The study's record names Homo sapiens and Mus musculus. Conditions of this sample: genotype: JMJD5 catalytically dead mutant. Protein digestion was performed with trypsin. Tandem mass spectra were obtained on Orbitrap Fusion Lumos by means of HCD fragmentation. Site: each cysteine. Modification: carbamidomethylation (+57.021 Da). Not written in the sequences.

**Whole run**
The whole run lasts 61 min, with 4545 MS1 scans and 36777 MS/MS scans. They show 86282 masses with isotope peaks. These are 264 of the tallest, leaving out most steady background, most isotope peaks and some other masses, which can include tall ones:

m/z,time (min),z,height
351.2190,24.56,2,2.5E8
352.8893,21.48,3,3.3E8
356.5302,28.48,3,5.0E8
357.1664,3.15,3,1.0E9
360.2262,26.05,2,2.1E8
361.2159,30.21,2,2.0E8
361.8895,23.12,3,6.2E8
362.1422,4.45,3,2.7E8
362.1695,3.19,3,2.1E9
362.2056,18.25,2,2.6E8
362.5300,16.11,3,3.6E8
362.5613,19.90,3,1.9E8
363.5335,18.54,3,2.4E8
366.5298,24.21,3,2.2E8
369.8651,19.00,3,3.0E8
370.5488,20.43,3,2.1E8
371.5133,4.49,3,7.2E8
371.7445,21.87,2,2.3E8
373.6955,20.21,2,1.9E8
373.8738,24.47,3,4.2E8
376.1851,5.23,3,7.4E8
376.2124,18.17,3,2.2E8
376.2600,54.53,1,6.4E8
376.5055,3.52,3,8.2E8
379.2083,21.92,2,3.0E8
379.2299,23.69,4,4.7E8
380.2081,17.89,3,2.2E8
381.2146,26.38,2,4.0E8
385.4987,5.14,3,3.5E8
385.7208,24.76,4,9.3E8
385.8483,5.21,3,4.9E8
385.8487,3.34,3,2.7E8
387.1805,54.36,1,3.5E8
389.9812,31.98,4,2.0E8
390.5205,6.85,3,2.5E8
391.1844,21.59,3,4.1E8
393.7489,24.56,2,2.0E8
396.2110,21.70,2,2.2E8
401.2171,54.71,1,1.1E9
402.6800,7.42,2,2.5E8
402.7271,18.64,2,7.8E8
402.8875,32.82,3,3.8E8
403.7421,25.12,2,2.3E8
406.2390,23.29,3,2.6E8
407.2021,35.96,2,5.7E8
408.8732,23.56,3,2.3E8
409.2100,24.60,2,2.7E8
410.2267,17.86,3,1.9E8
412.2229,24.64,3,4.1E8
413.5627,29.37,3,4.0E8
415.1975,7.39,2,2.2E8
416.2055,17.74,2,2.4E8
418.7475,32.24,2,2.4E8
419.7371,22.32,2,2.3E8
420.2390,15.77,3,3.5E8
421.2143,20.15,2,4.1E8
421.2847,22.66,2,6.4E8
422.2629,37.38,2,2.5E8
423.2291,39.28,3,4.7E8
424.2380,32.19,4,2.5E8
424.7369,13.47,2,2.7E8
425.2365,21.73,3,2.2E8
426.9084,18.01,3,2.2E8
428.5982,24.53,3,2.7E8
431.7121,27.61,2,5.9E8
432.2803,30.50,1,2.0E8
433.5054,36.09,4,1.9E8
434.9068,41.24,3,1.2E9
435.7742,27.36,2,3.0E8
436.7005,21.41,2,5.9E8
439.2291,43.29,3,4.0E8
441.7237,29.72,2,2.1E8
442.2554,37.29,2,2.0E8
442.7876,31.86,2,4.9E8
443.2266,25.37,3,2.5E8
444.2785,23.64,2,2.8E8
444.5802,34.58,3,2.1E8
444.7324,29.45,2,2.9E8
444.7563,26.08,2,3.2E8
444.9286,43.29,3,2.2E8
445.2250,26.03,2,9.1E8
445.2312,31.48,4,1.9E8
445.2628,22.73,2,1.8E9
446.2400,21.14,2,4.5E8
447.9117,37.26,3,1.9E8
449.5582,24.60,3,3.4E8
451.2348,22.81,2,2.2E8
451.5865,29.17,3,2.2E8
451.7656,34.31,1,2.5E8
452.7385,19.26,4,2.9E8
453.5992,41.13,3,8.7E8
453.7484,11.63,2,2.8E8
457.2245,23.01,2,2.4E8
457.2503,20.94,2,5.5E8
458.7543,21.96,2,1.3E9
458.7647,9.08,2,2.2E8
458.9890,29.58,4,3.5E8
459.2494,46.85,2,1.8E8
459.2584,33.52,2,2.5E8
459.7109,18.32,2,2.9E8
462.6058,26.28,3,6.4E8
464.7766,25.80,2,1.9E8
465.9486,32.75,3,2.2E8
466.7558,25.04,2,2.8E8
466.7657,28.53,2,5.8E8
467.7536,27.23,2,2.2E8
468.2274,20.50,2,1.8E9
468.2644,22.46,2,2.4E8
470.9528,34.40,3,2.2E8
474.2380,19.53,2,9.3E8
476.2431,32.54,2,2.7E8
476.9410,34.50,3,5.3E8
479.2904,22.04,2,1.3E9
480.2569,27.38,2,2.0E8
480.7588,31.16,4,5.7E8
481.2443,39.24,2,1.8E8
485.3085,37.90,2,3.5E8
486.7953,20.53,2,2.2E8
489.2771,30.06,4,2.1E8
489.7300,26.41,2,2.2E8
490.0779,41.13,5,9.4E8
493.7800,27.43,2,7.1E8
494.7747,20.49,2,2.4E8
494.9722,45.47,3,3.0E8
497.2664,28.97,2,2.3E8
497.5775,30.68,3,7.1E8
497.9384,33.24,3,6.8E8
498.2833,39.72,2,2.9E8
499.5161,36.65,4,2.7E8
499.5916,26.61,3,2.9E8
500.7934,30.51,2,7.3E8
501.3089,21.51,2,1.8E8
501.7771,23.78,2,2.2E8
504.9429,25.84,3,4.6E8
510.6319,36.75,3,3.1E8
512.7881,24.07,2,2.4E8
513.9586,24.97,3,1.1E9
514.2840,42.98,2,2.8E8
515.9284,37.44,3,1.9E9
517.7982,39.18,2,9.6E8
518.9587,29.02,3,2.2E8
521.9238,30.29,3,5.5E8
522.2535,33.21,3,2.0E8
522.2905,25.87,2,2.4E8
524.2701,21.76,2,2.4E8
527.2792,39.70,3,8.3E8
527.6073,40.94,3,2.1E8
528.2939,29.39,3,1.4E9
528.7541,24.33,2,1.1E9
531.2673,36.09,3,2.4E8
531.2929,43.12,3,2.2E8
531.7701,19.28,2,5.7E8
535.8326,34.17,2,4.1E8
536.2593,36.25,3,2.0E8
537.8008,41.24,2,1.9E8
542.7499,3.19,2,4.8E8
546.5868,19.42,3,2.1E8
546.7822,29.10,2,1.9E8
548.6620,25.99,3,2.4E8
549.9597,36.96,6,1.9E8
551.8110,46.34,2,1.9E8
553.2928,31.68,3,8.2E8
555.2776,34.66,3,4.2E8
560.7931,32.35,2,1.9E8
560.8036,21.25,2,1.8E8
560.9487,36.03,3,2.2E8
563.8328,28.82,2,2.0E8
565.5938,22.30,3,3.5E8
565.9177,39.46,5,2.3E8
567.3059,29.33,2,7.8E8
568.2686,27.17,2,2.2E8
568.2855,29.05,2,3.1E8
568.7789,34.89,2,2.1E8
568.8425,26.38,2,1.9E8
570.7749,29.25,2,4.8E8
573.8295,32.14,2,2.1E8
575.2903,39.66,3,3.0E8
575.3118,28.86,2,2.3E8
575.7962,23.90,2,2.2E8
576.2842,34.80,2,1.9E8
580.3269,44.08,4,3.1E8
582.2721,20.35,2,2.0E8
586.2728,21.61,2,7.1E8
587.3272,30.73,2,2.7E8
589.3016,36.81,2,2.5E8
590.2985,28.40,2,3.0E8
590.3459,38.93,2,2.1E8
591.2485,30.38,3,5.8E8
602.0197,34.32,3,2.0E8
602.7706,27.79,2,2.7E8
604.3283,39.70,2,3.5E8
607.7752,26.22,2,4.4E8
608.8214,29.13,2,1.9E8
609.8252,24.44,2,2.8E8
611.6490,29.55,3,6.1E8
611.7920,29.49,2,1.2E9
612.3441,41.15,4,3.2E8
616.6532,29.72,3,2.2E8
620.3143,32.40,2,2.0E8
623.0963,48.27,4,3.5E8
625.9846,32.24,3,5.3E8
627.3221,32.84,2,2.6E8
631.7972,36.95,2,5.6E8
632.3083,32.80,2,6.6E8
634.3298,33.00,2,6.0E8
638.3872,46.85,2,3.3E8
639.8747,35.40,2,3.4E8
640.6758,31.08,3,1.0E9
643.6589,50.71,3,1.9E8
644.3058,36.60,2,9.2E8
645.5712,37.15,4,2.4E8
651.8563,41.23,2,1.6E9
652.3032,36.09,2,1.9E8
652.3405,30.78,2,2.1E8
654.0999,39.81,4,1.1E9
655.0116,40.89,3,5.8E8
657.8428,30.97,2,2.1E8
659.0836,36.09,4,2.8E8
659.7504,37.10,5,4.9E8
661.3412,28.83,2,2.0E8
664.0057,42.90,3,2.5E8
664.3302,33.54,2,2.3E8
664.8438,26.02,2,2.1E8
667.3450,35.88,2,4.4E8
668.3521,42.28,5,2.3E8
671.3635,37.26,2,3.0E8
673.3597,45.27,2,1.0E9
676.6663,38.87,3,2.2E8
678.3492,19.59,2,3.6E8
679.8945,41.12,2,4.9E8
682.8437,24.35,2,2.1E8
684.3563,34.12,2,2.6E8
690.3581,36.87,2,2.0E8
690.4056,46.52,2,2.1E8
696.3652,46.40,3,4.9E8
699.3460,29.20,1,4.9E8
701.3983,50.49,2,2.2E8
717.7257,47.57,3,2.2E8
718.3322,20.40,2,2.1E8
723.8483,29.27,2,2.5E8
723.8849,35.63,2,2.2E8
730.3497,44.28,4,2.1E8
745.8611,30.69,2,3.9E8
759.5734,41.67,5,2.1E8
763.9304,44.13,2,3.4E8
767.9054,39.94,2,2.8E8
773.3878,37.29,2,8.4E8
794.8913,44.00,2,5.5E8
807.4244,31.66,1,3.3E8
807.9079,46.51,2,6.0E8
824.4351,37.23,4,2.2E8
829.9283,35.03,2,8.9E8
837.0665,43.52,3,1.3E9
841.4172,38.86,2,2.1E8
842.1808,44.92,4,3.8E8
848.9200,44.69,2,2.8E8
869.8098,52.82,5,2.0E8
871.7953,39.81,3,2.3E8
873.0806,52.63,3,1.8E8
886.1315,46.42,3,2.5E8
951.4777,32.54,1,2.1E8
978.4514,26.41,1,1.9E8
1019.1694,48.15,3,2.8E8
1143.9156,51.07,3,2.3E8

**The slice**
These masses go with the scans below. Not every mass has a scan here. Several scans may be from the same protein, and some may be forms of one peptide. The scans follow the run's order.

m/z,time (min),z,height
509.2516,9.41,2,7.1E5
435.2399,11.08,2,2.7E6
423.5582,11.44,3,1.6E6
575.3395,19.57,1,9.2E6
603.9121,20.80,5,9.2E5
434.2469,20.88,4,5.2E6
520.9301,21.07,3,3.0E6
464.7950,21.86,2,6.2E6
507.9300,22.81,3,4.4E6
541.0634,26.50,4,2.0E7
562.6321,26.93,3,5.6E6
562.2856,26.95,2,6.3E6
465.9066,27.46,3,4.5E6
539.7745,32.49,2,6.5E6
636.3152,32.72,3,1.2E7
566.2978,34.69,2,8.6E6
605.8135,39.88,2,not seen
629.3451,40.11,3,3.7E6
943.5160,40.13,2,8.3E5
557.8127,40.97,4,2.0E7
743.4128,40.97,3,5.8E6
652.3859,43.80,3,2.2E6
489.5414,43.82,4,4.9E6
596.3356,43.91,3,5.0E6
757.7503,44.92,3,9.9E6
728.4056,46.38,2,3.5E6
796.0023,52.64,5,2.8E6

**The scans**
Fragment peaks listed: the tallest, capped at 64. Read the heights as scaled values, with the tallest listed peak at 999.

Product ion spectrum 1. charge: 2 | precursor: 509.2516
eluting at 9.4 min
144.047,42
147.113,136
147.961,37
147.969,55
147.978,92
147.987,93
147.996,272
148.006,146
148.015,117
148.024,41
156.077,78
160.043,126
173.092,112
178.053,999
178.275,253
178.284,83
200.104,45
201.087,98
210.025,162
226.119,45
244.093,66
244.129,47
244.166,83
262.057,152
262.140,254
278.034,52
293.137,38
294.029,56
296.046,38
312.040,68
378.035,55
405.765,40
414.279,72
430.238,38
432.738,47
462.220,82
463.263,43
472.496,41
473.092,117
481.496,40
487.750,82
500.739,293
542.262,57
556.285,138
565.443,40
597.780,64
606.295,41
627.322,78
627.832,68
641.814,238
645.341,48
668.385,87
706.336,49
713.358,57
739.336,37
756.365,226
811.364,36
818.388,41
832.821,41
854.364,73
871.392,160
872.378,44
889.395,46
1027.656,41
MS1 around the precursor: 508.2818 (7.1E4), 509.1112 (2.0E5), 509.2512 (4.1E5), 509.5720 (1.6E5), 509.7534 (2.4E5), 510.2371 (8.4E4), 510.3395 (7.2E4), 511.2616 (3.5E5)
Annotation: y1 (147.113) | y2 (262.140) | y4 (462.220) | y7 (818.388) | b4 (556.285) | b5 (627.322) | b6 (756.365) | b7 (871.392) | y2-H2O (244.129) | b6-NH3 (739.336) | b7-NH3 (854.364) | parent-NH3²⁺ (500.739)
Matches:
  [+43.0058]-RVQEAEDK - 85%
  other - 15%
Protein: Centrosomal protein of 162 kDa (CEP162, Q5TB80)

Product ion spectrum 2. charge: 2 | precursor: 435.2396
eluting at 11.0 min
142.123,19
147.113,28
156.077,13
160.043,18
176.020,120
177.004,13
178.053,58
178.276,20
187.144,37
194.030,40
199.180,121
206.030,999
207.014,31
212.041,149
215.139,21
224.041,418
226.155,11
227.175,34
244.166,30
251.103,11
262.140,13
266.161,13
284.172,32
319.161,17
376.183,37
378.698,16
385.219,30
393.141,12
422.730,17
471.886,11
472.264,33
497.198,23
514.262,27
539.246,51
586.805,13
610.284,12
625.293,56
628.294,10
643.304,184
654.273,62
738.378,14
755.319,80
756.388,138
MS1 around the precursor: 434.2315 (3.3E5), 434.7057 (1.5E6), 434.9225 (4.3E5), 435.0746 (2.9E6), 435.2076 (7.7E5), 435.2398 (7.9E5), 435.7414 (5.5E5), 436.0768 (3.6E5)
Annotation: y1 (147.113) | y2 (284.172) | y3 (385.219) | y4 (514.262) | y5 (643.304) | y6 (756.388) | y6²⁺ (378.698) | b2 (227.175) | y2-H2O (266.161) | y5-H2O (625.293) | y6-H2O (738.378) | a2 (199.180) | internal-EETH (497.198)
Matches:
  ILEETHK - 99%
Protein: Centrosomal protein of 162 kDa (CEP162, Q5TB80)
Likely also present: ITDYGGDK/2 at m/z 434.71, with b2 (215.139) | y2 (262.140) | y3 (319.161) | y4 (376.183) | y5 (539.246) | y6 (654.273) | y7 (755.319)

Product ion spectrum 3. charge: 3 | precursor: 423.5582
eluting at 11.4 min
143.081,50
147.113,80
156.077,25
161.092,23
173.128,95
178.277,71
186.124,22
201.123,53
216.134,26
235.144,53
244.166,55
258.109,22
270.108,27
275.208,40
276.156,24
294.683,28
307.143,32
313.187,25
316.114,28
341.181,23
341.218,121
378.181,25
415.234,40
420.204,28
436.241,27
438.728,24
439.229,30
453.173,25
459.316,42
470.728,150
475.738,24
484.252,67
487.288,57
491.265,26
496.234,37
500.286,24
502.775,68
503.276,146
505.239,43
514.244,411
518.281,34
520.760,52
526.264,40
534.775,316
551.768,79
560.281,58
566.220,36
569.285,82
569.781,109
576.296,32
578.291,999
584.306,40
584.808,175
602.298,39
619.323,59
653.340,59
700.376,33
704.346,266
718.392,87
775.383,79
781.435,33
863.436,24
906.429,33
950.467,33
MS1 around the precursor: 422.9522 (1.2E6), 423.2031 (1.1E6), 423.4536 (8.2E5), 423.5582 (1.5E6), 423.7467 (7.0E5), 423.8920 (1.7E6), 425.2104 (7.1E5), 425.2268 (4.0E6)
Annotation: y1 (147.113) | y3 (459.316) | y4²⁺ (294.683) | y7²⁺ (484.252) | y8²⁺ (534.775) | y9²⁺ (578.291) | b2 (201.123) | y5-NH3 (700.376) | y6-NH3 (863.436) | y7-NH3 (950.467) | y7-NH3²⁺ (475.738) | y8-NH3²⁺ (526.264) | y9-H2O²⁺ (569.285) | y9-NH3²⁺ (569.781) | a2 (173.128)
Matches:
  ISTSYEERRK - 99%
Protein: WD repeat-containing protein 7 (WDR7, Q9Y4E6)
Likely also present: KVQLACK/2 at m/z 423.75, with y2 (307.143) | y3 (378.181) | y4 (491.265) | y5 (619.323) | y6 (718.392)

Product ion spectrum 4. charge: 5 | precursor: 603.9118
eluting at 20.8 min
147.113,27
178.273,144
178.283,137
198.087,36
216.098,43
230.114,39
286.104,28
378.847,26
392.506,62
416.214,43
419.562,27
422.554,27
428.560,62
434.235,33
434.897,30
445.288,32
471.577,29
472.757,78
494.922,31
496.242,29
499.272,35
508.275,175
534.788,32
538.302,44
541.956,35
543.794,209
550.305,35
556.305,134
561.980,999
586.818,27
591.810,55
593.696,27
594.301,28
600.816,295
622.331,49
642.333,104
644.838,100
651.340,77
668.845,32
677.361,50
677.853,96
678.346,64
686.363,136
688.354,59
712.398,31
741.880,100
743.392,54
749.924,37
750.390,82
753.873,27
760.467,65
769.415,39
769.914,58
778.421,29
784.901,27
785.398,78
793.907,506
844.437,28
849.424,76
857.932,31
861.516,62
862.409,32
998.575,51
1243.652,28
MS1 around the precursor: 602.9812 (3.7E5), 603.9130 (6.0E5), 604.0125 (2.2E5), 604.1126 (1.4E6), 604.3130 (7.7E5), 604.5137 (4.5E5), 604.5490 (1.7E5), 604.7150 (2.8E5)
Annotation: y1 (147.113) | y4 (445.288) | y7 (760.467) | y8 (861.516) | y9 (998.575) | y11 (1243.652) | y11²⁺ (622.331) | y12²⁺ (686.363) | y13²⁺ (750.390) | y14²⁺ (793.907) | y15²⁺ (857.932) | b7²⁺ (416.214) | b8²⁺ (472.757) | b9²⁺ (508.275) | b10²⁺ (543.794) | b11²⁺ (600.816) | b12²⁺ (651.340) | y10-H2O²⁺ (556.305) | y12-H2O²⁺ (677.361) | y12-NH3²⁺ (677.853) | y13-NH3²⁺ (741.880) | y14-H2O²⁺ (784.901) | y14-NH3²⁺ (785.398) | y15-NH3²⁺ (849.424) | b9-H2O²⁺ (499.272) | b10-H2O²⁺ (534.788) | b11-H2O²⁺ (591.810) | b12-H2O²⁺ (642.333) | internal-NT-H2O (198.087) | internal-NT (216.098) | internal-TQ (230.114)
Matches:
  EVHRHTALAANTQSQQNMHTTTLARAK - 99%
Protein: WD repeat-containing protein 7 (WDR7, Q9Y4E6)

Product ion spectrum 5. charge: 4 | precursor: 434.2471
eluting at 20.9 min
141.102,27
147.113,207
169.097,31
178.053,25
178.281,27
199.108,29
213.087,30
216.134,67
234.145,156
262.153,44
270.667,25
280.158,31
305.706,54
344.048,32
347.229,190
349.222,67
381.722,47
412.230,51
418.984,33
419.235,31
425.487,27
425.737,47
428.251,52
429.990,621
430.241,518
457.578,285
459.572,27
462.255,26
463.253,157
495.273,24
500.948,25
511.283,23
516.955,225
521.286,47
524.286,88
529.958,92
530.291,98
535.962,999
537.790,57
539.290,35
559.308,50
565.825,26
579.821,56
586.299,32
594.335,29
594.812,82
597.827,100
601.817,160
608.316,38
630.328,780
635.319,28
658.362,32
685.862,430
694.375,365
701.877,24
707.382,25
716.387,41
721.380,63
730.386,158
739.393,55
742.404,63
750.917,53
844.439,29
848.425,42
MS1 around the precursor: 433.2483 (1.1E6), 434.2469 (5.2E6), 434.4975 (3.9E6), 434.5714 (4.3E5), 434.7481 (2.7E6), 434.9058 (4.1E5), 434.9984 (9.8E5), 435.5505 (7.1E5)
Annotation: y1 (147.113) | y2 (234.145) | y3 (347.229) | y4 (462.255) | y5 (559.308) | y5²⁺ (280.158) | y8 (844.439) | y11²⁺ (597.827) | y14³⁺ (516.955) | y15³⁺ (535.962) | b5²⁺ (270.667) | b13²⁺ (694.375) | b13³⁺ (463.253) | b14²⁺ (750.917) | b14³⁺ (500.948) | b15³⁺ (529.958) | y2-H2O (216.134) | b2-NH3 (169.097) | b5-NH3²⁺ (262.153) | b11-NH3²⁺ (579.821) | b13-NH3²⁺ (685.862) | b14-NH3²⁺ (742.404) | parent-NH3⁴⁺ (429.990) | internal-PT (199.108) | internal-PD (213.087) | internal-GPTR (412.230) | internal-PRPST (539.290) | parent-NH3⁴⁺ isotope (430.241) | b15³⁺ isotope (530.291)
Matches:
  KGPTRPPRPSTPDLSK - 99%
Protein: WD repeat-containing protein 7 (WDR7, Q9Y4E6)

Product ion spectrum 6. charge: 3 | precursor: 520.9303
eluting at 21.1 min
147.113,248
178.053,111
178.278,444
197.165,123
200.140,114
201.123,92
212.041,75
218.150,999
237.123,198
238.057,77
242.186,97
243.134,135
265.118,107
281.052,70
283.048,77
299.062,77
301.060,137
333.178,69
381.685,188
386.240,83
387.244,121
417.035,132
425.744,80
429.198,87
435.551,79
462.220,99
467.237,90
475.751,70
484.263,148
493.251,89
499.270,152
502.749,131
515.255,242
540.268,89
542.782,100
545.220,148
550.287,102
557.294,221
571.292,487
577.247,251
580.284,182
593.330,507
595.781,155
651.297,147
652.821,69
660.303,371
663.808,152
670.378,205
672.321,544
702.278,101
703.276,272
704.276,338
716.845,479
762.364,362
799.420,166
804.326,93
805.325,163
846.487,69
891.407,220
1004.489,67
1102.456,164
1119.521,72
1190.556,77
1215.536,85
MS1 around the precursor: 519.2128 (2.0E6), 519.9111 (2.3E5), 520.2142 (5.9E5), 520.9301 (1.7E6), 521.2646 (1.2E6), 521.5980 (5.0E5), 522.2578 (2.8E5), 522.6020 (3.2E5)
Annotation: y1 (147.113) | y2 (218.150) | y3 (333.178) | y4 (462.220) | y5 (577.247) | y7 (762.364) | y7²⁺ (381.685) | y8 (891.407) | y9 (1004.489) | y9²⁺ (502.749) | y10 (1119.521) | y11 (1190.556) | y11²⁺ (595.781) | y12²⁺ (660.303) | y13²⁺ (716.845) | b2 (242.186) | b5 (557.294) | b6 (670.378) | b7 (799.420) | b10²⁺ (550.287) | b12²⁺ (672.321) | y2-H2O (200.140) | y2-NH3 (201.123) | y12-H2O²⁺ (651.297) | b5-NH3 (540.268) | b9-NH3²⁺ (484.263) | b12-NH3²⁺ (663.808) | parent-NH3³⁺ (515.255) | internal-LE (243.134) | internal-LEAD (429.198)
Matches:
  KLEADLEGKDEDAK - 99%
Protein: Centrosomal protein of 162 kDa (CEP162, Q5TB80)

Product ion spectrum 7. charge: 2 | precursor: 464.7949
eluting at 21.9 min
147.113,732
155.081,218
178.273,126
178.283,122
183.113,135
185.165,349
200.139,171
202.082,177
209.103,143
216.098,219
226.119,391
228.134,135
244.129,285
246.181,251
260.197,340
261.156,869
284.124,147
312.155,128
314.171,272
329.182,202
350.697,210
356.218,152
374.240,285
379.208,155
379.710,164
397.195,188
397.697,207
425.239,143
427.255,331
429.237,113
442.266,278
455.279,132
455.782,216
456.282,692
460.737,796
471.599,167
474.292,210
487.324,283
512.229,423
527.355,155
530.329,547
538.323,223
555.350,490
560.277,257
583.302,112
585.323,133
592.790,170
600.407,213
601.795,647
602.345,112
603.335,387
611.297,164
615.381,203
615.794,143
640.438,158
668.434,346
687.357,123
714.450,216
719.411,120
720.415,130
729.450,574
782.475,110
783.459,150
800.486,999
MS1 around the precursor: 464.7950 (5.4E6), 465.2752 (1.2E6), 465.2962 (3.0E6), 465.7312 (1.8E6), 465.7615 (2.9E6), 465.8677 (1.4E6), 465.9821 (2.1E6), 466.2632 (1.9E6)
Annotation: y1 (147.113) | y2 (261.156) | y3 (374.240) | y4 (487.324) | y5 (600.407) | y6 (729.450) | y7 (800.486) | b2 (200.139) | b3 (329.182) | b4 (442.266) | b5 (555.350) | b6 (668.434) | b7 (782.475) | y2-NH3 (244.129) | y7-NH3 (783.459) | b2-NH3 (183.113) | b3-NH3 (312.155) | b4-NH3 (425.239) | b5-NH3 (538.323) | a5 (527.355) | a6 (640.438) | parent-NH3²⁺ (456.282) | internal-IN (228.134) | internal-AEI (314.171) | internal-EIL (356.218) | internal-AEIL (427.255)
Matches:
  KAEILINK - 99%
Protein: Microtubule-associated tumor suppressor 1 (MTUS1, Q9ULD2)

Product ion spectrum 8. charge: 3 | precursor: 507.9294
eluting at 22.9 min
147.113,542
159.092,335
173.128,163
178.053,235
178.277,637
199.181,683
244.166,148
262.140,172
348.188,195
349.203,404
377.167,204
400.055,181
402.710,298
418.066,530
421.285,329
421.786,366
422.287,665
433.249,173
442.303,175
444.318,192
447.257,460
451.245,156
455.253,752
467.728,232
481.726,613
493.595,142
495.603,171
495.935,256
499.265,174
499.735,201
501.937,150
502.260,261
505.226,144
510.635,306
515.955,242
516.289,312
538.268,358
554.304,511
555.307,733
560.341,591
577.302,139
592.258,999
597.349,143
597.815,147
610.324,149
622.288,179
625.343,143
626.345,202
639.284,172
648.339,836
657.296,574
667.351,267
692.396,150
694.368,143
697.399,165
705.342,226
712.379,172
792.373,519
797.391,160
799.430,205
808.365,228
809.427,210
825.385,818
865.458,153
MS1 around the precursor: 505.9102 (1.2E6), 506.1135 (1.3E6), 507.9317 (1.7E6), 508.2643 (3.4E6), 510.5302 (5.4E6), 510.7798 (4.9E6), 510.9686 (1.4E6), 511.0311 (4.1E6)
Annotation: y1 (147.113) | y2 (262.140) | y3 (377.167) | y4 (505.226) | y5 (592.258) | y6 (705.342) | y7 (792.373) | b4 (442.303) | b8-H2O (799.430) | parent-NH3³⁺ (502.260)
Matches:
  KITVNSSSLSQDDK - 99%
Protein: Centrosomal protein of 162 kDa (CEP162, Q5TB80)

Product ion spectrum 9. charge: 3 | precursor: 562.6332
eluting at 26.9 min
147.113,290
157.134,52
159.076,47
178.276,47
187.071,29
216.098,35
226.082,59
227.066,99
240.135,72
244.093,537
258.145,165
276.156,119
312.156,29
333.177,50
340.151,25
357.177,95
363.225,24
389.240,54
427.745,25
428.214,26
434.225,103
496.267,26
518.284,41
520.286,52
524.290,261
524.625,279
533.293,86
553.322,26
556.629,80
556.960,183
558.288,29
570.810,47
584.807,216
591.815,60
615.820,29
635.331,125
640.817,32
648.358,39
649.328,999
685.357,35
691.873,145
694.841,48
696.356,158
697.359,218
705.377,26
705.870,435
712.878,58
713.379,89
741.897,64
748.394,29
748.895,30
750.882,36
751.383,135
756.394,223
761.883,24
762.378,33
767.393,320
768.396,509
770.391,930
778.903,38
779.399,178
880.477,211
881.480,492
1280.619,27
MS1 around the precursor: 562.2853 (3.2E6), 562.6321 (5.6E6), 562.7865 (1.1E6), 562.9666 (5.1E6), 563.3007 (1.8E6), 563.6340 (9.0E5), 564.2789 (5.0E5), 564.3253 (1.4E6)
Annotation: y1 (147.113) | y2 (276.156) | y3 (389.240) | y4 (518.284) | y10²⁺ (615.820) | y13³⁺ (524.290) | b2 (187.071) | b6²⁺ (363.225) | b7²⁺ (427.745) | b9²⁺ (520.286) | b10²⁺ (584.807) | b11²⁺ (649.328) | b12²⁺ (705.870) | b13²⁺ (770.391) | y2-H2O (258.145) | y11-NH3²⁺ (685.357) | y12-NH3²⁺ (741.897) | b11-NH3 (1280.619) | b11-NH3²⁺ (640.817) | b12-NH3²⁺ (697.359) | b13-NH3²⁺ (761.883) | a2 (159.076) | parent-H2O³⁺ (556.629) | parent-NH3³⁺ (556.960) | y13³⁺ isotope (524.625)
Matches:
  DALRLREANEEIEK - 99%
Protein: Centrosomal protein of 162 kDa (CEP162, Q5TB80)
Likely also present: DQIAYVTGEK/2 at m/z 562.29, with b2 (244.093) | y3 (333.177) | b3 (357.177) | b4 (428.214) | y4 (434.225) | y5 (533.293) | y6 (696.356) | y7 (767.393) | y8 (880.477)

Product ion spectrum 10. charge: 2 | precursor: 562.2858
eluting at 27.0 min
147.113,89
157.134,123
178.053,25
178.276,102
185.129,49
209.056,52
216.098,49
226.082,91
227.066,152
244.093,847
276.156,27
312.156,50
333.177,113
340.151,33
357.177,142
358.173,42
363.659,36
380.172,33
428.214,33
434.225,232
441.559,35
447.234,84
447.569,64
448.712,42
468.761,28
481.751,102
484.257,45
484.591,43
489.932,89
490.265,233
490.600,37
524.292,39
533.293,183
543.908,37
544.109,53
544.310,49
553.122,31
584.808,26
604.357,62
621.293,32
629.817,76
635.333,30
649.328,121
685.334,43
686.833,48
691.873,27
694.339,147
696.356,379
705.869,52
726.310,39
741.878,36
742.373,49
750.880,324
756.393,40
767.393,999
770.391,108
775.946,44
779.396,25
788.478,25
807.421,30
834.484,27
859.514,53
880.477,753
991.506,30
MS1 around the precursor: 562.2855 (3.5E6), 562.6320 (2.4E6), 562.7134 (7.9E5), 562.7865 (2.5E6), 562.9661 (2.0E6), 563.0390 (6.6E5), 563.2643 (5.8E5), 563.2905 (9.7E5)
Annotation: y1 (147.113) | y2 (276.156) | y3 (333.177) | y4 (434.225) | y5 (533.293) | y6 (696.356) | y7 (767.393) | y8 (880.477) | b2 (244.093) | b3 (357.177) | b4 (428.214) | y9-NH3 (991.506) | b2-H2O (226.082) | b2-NH3 (227.066) | b3-NH3 (340.151) | a2 (216.098) | internal-IA-CO (157.134) | internal-IA (185.129)
Matches:
  DQIAYVTGEK - 99%
Protein: Centrosomal protein of 162 kDa (CEP162, Q5TB80)

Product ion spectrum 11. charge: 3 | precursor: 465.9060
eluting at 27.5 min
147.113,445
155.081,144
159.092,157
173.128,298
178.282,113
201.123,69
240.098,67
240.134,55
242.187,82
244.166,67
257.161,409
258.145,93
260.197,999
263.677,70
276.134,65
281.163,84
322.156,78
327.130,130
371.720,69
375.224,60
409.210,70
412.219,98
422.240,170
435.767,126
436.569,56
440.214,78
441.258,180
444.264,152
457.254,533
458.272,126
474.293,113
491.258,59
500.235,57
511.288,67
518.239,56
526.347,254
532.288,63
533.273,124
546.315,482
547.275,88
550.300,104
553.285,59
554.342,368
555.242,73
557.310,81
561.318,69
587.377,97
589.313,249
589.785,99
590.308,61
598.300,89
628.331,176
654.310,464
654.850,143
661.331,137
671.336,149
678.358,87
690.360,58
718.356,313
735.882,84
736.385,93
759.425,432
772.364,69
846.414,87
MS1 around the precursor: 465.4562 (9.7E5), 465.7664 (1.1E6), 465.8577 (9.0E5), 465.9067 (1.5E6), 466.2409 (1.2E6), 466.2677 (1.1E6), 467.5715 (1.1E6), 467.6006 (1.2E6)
Annotation: y1 (147.113) | y3 (422.240) | y4 (550.300) | y5 (678.358) | y9²⁺ (598.300) | b2 (201.123) | b4 (458.272) | b5 (589.313) | b6 (718.356) | b7 (846.414) | y2-H2O (257.161) | y2-NH3 (258.145) | y4-H2O (532.288) | y4-NH3 (533.273) | y5-NH3 (661.331) | y9-NH3²⁺ (589.785) | a2 (173.128) | a5 (561.318) | a6 (690.360) | internal-RTME (518.239)
Matches:
  SLRTMEQQFQK - 99%
Protein: Centrosomal protein of 162 kDa (CEP162, Q5TB80)

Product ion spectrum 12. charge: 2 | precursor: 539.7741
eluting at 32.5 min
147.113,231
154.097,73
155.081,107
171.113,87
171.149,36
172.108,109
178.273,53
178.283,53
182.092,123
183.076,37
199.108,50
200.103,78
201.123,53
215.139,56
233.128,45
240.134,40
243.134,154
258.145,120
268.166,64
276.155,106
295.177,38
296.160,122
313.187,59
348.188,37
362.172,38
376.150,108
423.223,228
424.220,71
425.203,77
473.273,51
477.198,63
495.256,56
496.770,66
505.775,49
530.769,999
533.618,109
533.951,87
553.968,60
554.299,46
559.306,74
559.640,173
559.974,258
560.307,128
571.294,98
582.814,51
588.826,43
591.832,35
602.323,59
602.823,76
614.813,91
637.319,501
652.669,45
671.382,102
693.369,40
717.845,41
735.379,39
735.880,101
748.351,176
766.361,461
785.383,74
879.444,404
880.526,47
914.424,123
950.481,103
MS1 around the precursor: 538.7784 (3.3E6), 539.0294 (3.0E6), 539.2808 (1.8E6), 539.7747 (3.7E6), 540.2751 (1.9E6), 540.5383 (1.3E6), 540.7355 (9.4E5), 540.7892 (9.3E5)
Annotation: y1 (147.113) | y2 (276.155) | y3 (423.223) | y5 (637.319) | y6 (766.361) | y7 (879.444) | y8 (950.481) | b2 (200.103) | b3 (313.187) | y2-H2O (258.145) | y6-H2O (748.351) | b2-H2O (182.092) | b2-NH3 (183.076) | b3-H2O (295.177) | b3-NH3 (296.160) | b4-H2O (424.220) | b4-NH3 (425.203) | b7-H2O (785.383) | b8-H2O (914.424) | a2 (172.108) | parent-H2O²⁺ (530.769) | internal-LE-CO (215.139) | internal-LE (243.134) | internal-VDF (362.172)
Matches:
  QALEVDFEK - 99%
Protein: Centrosomal protein of 162 kDa (CEP162, Q5TB80)

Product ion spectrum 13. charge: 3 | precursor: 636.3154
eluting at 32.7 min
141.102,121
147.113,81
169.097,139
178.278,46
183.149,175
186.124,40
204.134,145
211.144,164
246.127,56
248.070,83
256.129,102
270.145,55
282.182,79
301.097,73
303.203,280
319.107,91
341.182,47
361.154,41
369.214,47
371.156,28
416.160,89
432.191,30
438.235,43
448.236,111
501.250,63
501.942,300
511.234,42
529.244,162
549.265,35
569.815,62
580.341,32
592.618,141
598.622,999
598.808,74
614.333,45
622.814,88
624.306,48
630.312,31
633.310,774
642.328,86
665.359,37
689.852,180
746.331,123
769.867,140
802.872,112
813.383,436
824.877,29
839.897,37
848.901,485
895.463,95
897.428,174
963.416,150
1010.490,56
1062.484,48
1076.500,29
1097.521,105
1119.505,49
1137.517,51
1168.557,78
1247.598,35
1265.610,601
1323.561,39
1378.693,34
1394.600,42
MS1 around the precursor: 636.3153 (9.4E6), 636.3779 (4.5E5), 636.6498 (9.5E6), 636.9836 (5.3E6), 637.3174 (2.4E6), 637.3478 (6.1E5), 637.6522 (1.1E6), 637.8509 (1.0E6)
Annotation: y1 (147.113) | y2 (204.134) | y3 (303.203) | y8 (895.463) | y8²⁺ (448.236) | y9 (1010.490) | y10 (1097.521) | y10²⁺ (549.265) | y11 (1168.557) | y12 (1265.610) | y12²⁺ (633.310) | y13 (1378.693) | y13²⁺ (689.852) | y14²⁺ (769.867) | y15²⁺ (813.383) | y16²⁺ (848.901) | y17²⁺ (897.428) | y17³⁺ (598.622) | b2 (211.144) | b3 (282.182) | b4 (369.214) | b5 (529.244) | b6 (642.328) | b15²⁺ (802.872) | y2-H2O (186.124) | y12-H2O (1247.598) | y16-H2O²⁺ (839.897) | b5-H2O (511.234) | a2 (183.149) | a5 (501.250) | a6 (614.333) | parent-H2O³⁺ (630.312) | internal-PA-CO (141.102) | internal-PA (169.097) | internal-SC (248.070) | internal-PAS (256.129) | internal-ASC-H2O (301.097) | internal-ASC (319.107) | internal-SCL (361.154) | internal-PASD (371.156) | internal-PASC (416.160) | internal-ASCL (432.191)
Matches:
  LPASCLPASDSFRSDVGK - 99%
Protein: WD repeat-containing protein 7 (WDR7, Q9Y4E6)

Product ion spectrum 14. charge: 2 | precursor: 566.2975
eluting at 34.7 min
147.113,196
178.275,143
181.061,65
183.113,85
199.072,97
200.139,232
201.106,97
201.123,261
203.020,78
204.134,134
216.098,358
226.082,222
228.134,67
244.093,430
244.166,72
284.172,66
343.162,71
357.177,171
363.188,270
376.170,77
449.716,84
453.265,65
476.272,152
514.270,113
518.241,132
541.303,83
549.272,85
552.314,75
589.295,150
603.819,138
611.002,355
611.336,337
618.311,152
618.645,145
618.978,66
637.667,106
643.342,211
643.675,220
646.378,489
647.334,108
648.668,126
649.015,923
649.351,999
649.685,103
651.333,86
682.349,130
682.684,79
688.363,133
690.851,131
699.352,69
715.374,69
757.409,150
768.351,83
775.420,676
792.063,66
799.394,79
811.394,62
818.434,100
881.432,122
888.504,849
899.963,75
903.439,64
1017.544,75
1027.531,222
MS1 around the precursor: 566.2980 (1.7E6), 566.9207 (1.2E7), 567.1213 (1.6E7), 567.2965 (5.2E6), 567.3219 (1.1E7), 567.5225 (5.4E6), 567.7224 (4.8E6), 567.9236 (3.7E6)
Annotation: y1 (147.113) | y3 (363.188) | y4 (476.272) | y6 (646.378) | y7 (775.420) | y8 (888.504) | y9 (1017.544) | b2 (244.093) | b3 (357.177) | y7-H2O (757.409) | b2-H2O (226.082) | a2 (216.098)
Matches:
  NELEGLISEK - 99%
Protein: Centrosomal protein of 162 kDa (CEP162, Q5TB80)

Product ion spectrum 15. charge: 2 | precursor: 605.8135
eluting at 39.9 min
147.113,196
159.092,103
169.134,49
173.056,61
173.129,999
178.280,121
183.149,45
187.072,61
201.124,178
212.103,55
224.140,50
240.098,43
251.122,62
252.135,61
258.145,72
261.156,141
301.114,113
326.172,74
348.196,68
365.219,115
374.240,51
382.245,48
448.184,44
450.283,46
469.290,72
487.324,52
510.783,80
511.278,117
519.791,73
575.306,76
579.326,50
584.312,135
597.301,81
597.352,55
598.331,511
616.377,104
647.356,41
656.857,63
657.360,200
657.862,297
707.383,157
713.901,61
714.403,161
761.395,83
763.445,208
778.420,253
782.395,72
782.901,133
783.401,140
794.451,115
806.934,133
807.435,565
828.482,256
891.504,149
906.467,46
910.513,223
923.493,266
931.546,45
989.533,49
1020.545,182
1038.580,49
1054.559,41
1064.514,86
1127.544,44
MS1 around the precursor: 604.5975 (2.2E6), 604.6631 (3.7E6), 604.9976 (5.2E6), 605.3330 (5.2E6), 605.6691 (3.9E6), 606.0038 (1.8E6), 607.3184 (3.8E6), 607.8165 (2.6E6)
Annotation: y1 (147.113) | y5 (616.377) | y6 (763.445) | y7 (910.513) | y8 (1038.580) | y8²⁺ (519.791) | b1 (173.056) | b2 (301.114) | b3 (448.184) | b8 (1064.514) | y2-H2O (258.145) | y8-H2O²⁺ (510.783) | y8-NH3²⁺ (511.278) | parent-NH3²⁺ (597.301)
Matches:
  [+43.0058]-EQFFARLEK - 90%
Protein: Centrosomal protein of 162 kDa (CEP162, Q5TB80)

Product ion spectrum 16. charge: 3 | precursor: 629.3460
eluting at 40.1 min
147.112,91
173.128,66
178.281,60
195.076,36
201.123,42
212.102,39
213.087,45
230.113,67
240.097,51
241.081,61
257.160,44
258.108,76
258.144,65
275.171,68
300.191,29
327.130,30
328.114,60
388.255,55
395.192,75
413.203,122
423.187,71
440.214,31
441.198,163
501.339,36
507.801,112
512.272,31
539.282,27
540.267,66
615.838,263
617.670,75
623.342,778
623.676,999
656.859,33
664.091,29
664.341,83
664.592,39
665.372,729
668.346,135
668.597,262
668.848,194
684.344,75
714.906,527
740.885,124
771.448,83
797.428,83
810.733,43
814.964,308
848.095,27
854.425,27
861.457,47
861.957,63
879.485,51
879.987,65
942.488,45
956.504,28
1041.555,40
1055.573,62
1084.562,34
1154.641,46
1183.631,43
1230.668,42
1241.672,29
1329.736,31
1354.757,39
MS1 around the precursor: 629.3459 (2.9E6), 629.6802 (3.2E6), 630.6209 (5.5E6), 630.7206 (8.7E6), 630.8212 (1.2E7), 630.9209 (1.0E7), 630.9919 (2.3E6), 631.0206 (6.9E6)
Annotation: y1 (147.112) | y2 (275.171) | y3 (388.255) | y4 (501.339) | y8²⁺ (507.801) | y10 (1230.668) | y10²⁺ (615.838) | y11 (1329.736) | y11²⁺ (665.372) | y12²⁺ (714.906) | y13²⁺ (771.448) | y14²⁺ (814.964) | y15²⁺ (879.485) | b2 (258.108) | y2-H2O (257.160) | y2-NH3 (258.144) | y11-NH3²⁺ (656.859) | b2-H2O (240.097) | b2-NH3 (241.081) | b3-H2O (327.130) | b3-NH3 (328.114) | b4-H2O (440.214) | b4-NH3 (441.198) | b5-H2O (539.282) | b5-NH3 (540.267) | b8-H2O (854.425) | b12-H2O²⁺ (684.344) | b13-H2O²⁺ (740.885) | b14-H2O²⁺ (797.428) | b15-H2O²⁺ (861.457) | a2 (230.113) | parent-H2O³⁺ (623.342) | parent-NH3³⁺ (623.676) | internal-SL-CO (173.128) | internal-SL (201.123) | internal-SLV (300.191) | b15-H2O²⁺ isotope (861.957) | y15²⁺ isotope (879.987)
Matches:
  QESLVVSEVREEILQK - 99%
Protein: Centrosomal protein of 162 kDa (CEP162, Q5TB80)

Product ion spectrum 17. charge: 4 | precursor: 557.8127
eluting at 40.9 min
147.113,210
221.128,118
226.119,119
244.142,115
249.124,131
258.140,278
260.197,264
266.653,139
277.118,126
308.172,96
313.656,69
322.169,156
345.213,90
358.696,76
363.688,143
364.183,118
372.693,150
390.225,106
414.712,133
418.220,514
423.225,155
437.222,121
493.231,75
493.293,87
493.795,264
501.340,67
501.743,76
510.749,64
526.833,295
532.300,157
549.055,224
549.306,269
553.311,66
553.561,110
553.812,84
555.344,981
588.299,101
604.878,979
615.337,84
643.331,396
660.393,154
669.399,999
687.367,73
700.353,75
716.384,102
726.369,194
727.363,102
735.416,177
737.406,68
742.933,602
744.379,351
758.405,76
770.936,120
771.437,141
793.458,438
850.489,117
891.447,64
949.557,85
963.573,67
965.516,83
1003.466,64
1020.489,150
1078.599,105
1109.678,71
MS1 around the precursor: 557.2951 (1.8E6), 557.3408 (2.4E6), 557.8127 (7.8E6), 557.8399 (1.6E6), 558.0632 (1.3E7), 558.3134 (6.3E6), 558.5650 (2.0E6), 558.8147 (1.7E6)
Annotation: y1 (147.113) | y2 (260.197) | y5 (501.340) | y10²⁺ (526.833) | y11 (1109.678) | y11²⁺ (555.344) | y12²⁺ (604.878) | y13²⁺ (669.399) | y14²⁺ (742.933) | y15²⁺ (793.458) | b4 (418.220) | b5²⁺ (258.140) | b6 (643.331) | b6²⁺ (322.169) | b7 (744.379) | b7²⁺ (372.693) | b8 (891.447) | b9 (1020.489) | b9²⁺ (510.749) | y13-H2O²⁺ (660.393) | b6-NH3²⁺ (313.656) | b7-H2O (726.369) | b7-H2O²⁺ (363.688) | b7-NH3²⁺ (364.183) | b8-H2O²⁺ (437.222) | b9-NH3 (1003.466) | b9-H2O²⁺ (501.743) | a4 (390.225) | a6 (615.337) | a7 (716.384) | parent-H2O⁴⁺ (553.311) | parent-NH3⁴⁺ (553.561) | internal-TF-CO (221.128) | internal-PQ (226.119) | internal-TF (249.124) | internal-FE (277.118) | parent-NH3⁴⁺ isotope (553.812)
Matches:
  GRGFPQTFEVGPGRQLGAILK - 99%
Protein: Malonyl-CoA-acyl carrier protein transacylase, mitochondrial (MCAT, Q8IVS2)

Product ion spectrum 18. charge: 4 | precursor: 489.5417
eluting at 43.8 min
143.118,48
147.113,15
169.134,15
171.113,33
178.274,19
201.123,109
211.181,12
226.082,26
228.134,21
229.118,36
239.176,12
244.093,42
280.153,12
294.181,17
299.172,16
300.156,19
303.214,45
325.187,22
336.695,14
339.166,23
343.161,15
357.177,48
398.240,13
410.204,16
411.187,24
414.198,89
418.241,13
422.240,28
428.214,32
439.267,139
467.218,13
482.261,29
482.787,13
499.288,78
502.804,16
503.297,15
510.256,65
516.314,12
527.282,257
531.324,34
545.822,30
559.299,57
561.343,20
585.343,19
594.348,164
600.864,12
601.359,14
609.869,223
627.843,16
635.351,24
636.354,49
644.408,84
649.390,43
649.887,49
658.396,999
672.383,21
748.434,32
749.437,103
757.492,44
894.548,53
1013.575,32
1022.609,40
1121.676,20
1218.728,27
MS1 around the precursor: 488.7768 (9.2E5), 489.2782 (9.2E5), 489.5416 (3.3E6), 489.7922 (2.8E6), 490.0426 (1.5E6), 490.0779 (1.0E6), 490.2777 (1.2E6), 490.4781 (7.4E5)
Annotation: y1 (147.113) | y2 (303.214) | y3 (418.241) | y4 (531.324) | y5 (644.408) | y6 (757.492) | y7 (894.548) | y8 (1022.609) | y9 (1121.676) | y9²⁺ (561.343) | y10 (1218.728) | y10²⁺ (609.869) | y11²⁺ (658.396) | y11³⁺ (439.267) | b2 (171.113) | b3 (300.156) | b4 (414.198) | b5 (527.282) | y8-H2O²⁺ (502.804) | y8-NH3²⁺ (503.297) | y10-H2O²⁺ (600.864) | y10-NH3²⁺ (601.359) | y11-H2O²⁺ (649.390) | y11-NH3²⁺ (649.887) | b5-NH3 (510.256) | a2 (143.118) | a5 (499.288) | internal-VE-CO (201.123) | internal-EN-H2O (226.082) | internal-NL (228.134) | internal-VE (229.118) | internal-EN (244.093) | internal-PPV (294.181) | internal-PVQ (325.187) | internal-ENL-H2O (339.166) | internal-VEN (343.161) | internal-ENL (357.177) | internal-PPVQ (422.240) | internal-PPVQH (559.299) | internal-PPVQHI (672.383)
Matches:
  AVENLIPPVQHILLDRK - 99%
Protein: WD repeat-containing protein 7 (WDR7, Q9Y4E6)

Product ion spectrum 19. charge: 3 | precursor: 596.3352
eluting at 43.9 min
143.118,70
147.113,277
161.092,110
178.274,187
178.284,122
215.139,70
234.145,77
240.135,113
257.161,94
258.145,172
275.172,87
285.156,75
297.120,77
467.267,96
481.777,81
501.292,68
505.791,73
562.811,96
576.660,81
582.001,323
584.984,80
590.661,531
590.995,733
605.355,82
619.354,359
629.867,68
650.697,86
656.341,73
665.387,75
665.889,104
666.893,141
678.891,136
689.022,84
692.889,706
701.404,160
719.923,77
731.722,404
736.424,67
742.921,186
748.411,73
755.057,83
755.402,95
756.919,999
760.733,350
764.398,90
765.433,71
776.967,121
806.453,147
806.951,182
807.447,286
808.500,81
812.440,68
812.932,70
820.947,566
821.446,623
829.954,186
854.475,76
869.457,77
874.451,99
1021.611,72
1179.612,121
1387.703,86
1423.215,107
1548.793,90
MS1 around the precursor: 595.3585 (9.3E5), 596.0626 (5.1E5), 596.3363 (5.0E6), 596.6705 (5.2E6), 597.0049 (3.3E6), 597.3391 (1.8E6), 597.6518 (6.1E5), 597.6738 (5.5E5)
Annotation: none made
Matches: no confident match

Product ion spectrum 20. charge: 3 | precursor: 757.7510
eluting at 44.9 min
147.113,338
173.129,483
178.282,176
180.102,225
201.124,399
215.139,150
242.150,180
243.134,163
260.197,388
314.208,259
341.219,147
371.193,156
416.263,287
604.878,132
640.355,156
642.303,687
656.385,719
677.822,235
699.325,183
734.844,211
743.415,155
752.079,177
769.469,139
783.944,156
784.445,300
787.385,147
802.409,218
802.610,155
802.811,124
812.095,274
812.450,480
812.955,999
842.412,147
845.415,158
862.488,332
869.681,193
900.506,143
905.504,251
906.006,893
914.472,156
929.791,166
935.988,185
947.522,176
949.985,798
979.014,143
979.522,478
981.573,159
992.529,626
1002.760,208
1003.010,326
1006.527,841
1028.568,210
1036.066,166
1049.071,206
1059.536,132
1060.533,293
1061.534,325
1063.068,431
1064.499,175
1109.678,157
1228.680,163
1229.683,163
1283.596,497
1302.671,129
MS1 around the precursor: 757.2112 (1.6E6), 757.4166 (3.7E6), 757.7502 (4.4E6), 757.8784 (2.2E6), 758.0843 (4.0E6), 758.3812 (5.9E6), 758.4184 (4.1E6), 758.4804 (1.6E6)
Annotation: y1 (147.113) | y5 (656.385) | y6 (769.469) | y7 (900.506) | y8 (1028.568) | y10 (1228.680) | y13²⁺ (783.944) | y14²⁺ (812.450) | y16²⁺ (905.504) | y17²⁺ (979.014) | b2 (201.124) | b3 (314.208) | a2 (173.129) | y13²⁺ isotope (784.445) | y14²⁺ isotope (812.955) | y16²⁺ isotope (906.006) | y17²⁺ isotope (979.522) | y10 isotope (1229.683)
Matches:
  SLLM[+15.9949]SVGPIQSLQMLPQQRK as its M+1 isotope - 90%
Protein: RNA-binding protein 33 (RBM33, Q96EV2)

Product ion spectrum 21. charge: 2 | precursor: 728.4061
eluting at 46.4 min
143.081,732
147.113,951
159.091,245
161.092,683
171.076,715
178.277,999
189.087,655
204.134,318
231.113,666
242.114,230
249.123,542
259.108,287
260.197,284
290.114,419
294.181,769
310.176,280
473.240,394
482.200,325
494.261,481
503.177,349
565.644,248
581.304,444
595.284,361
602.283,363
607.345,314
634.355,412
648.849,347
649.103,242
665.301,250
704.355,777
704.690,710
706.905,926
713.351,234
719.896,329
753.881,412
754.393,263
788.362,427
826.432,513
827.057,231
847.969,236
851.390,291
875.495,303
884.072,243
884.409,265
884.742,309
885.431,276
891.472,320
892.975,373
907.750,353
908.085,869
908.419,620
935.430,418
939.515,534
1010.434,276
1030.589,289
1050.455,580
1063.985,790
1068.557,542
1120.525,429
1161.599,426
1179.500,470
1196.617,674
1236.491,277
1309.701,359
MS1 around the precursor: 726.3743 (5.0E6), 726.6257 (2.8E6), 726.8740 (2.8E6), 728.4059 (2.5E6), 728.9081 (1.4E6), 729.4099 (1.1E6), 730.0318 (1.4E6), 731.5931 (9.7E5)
Annotation: y1 (147.113) | y2 (260.197) | b6 (713.351) | b7 (826.432) | b8 (939.515) | b9 (1068.557) | b10 (1196.617) | b11 (1309.701) | parent-NH3²⁺ (719.896) | imm W (159.091)
Matches:
  [+43.0058]-WRGAQALIEQIK - 35%
  other - 65%
Protein: Centrosomal protein of 162 kDa (CEP162, Q5TB80), if the peptide is right

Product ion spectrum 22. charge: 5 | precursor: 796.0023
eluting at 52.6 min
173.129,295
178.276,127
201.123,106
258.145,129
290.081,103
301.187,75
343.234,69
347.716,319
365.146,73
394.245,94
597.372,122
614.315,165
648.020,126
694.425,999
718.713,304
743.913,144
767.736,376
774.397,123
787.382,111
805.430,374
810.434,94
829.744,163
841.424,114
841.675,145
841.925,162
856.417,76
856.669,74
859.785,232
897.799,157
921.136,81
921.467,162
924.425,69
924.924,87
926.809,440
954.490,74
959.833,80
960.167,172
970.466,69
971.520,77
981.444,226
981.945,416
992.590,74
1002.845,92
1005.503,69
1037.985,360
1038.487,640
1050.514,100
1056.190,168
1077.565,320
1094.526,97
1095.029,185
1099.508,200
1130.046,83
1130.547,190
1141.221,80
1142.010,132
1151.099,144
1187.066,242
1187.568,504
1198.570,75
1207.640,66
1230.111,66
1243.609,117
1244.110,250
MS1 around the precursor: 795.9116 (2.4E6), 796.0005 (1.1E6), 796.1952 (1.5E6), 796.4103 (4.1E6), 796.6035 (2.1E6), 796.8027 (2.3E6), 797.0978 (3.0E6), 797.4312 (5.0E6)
Annotation: y16²⁺ (971.520) | y16³⁺ (648.020) | y18²⁺ (1077.565) | y18³⁺ (718.713) | y19²⁺ (1151.099) | y19³⁺ (767.736) | y20²⁺ (1207.640) | y20³⁺ (805.430) | y21³⁺ (859.785) | y22³⁺ (897.799) | y23³⁺ (926.809) | y24³⁺ (959.833) | y25³⁺ (1002.845) | y26³⁺ (1056.190) | b2 (201.123) | b3 (258.145) | b6 (614.315) | b8 (810.434) | b9 (970.466) | b10 (1099.508) | b11 (1198.570) | y6-NH3²⁺ (394.245) | a2 (173.129) | internal-SNY (365.146) | y24³⁺ isotope (960.167)
Matches:
  SLGIENPVCEVSNYLFPDCRVISGHQEALRFLQK - 90%
Protein: Malonyl-CoA-acyl carrier protein transacylase, mitochondrial (MCAT, Q8IVS2)

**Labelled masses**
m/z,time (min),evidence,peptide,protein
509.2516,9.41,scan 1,[+43.0058]-RVQEAEDK,CEP162
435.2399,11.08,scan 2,ILEETHK,CEP162
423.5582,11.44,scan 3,ISTSYEERRK,WDR7
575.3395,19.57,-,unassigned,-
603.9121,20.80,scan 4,EVHRHTALAANTQSQQNMHTTTLARAK,WDR7
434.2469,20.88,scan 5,KGPTRPPRPSTPDLSK,WDR7
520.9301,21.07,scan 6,KLEADLEGKDEDAK,CEP162
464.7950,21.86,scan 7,KAEILINK,MTUS1
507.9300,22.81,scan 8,KITVNSSSLSQDDK,CEP162
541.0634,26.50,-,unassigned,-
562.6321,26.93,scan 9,DALRLREANEEIEK,CEP162
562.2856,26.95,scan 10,DQIAYVTGEK,CEP162
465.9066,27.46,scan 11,SLRTMEQQFQK,CEP162
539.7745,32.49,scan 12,QALEVDFEK,CEP162
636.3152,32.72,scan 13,LPASCLPASDSFRSDVGK,WDR7
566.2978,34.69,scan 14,NELEGLISEK,CEP162
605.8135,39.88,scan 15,[+43.0058]-EQFFARLEK,CEP162
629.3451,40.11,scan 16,QESLVVSEVREEILQK,CEP162
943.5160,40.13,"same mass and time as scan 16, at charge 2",QESLVVSEVREEILQK,CEP162
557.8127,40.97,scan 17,GRGFPQTFEVGPGRQLGAILK,MCAT
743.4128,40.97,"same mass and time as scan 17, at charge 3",GRGFPQTFEVGPGRQLGAILK,MCAT
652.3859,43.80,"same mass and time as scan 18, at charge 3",AVENLIPPVQHILLDRK,WDR7
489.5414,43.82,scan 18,AVENLIPPVQHILLDRK,WDR7
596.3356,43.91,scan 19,unassigned,-
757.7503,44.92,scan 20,SLLM[+15.9949]SVGPIQSLQMLPQQRK as its M+1 isotope,RBM33
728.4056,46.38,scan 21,[+43.0058]-WRGAQALIEQIK (only a guess),"CEP162, if the peptide is right"
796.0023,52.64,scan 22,SLGIENPVCEVSNYLFPDCRVISGHQEALRFLQK,MCAT

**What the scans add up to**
- Scans 1, 2, 6, 8, 9, 10, 11, 12, 14, 15 and 16: 11 peptides of Centrosomal protein of 162 kDa (CEP162, Q5TB80). These scans cover residues 132-140, 451-464, 618-625, 813-821, 831-840, 846-852, 875-888, 971-984, 986-996, 1181-1190 and 1274-1289 of its 1403 residues. Scan 21 may belong here too.
- Scans 3, 4, 5, 13 and 18: 5 peptides of WD repeat-containing protein 7 (WDR7, Q9Y4E6). These scans cover residues 285-319, 916-931, 1113-1122 and 1277-1303 of its 1490 residues.
- Scans 17 and 22: 2 peptides of Malonyl-CoA-acyl carrier protein transacylase, mitochondrial (MCAT, Q8IVS2). These scans cover residues 217-250 and 339-359 of its 390 residues.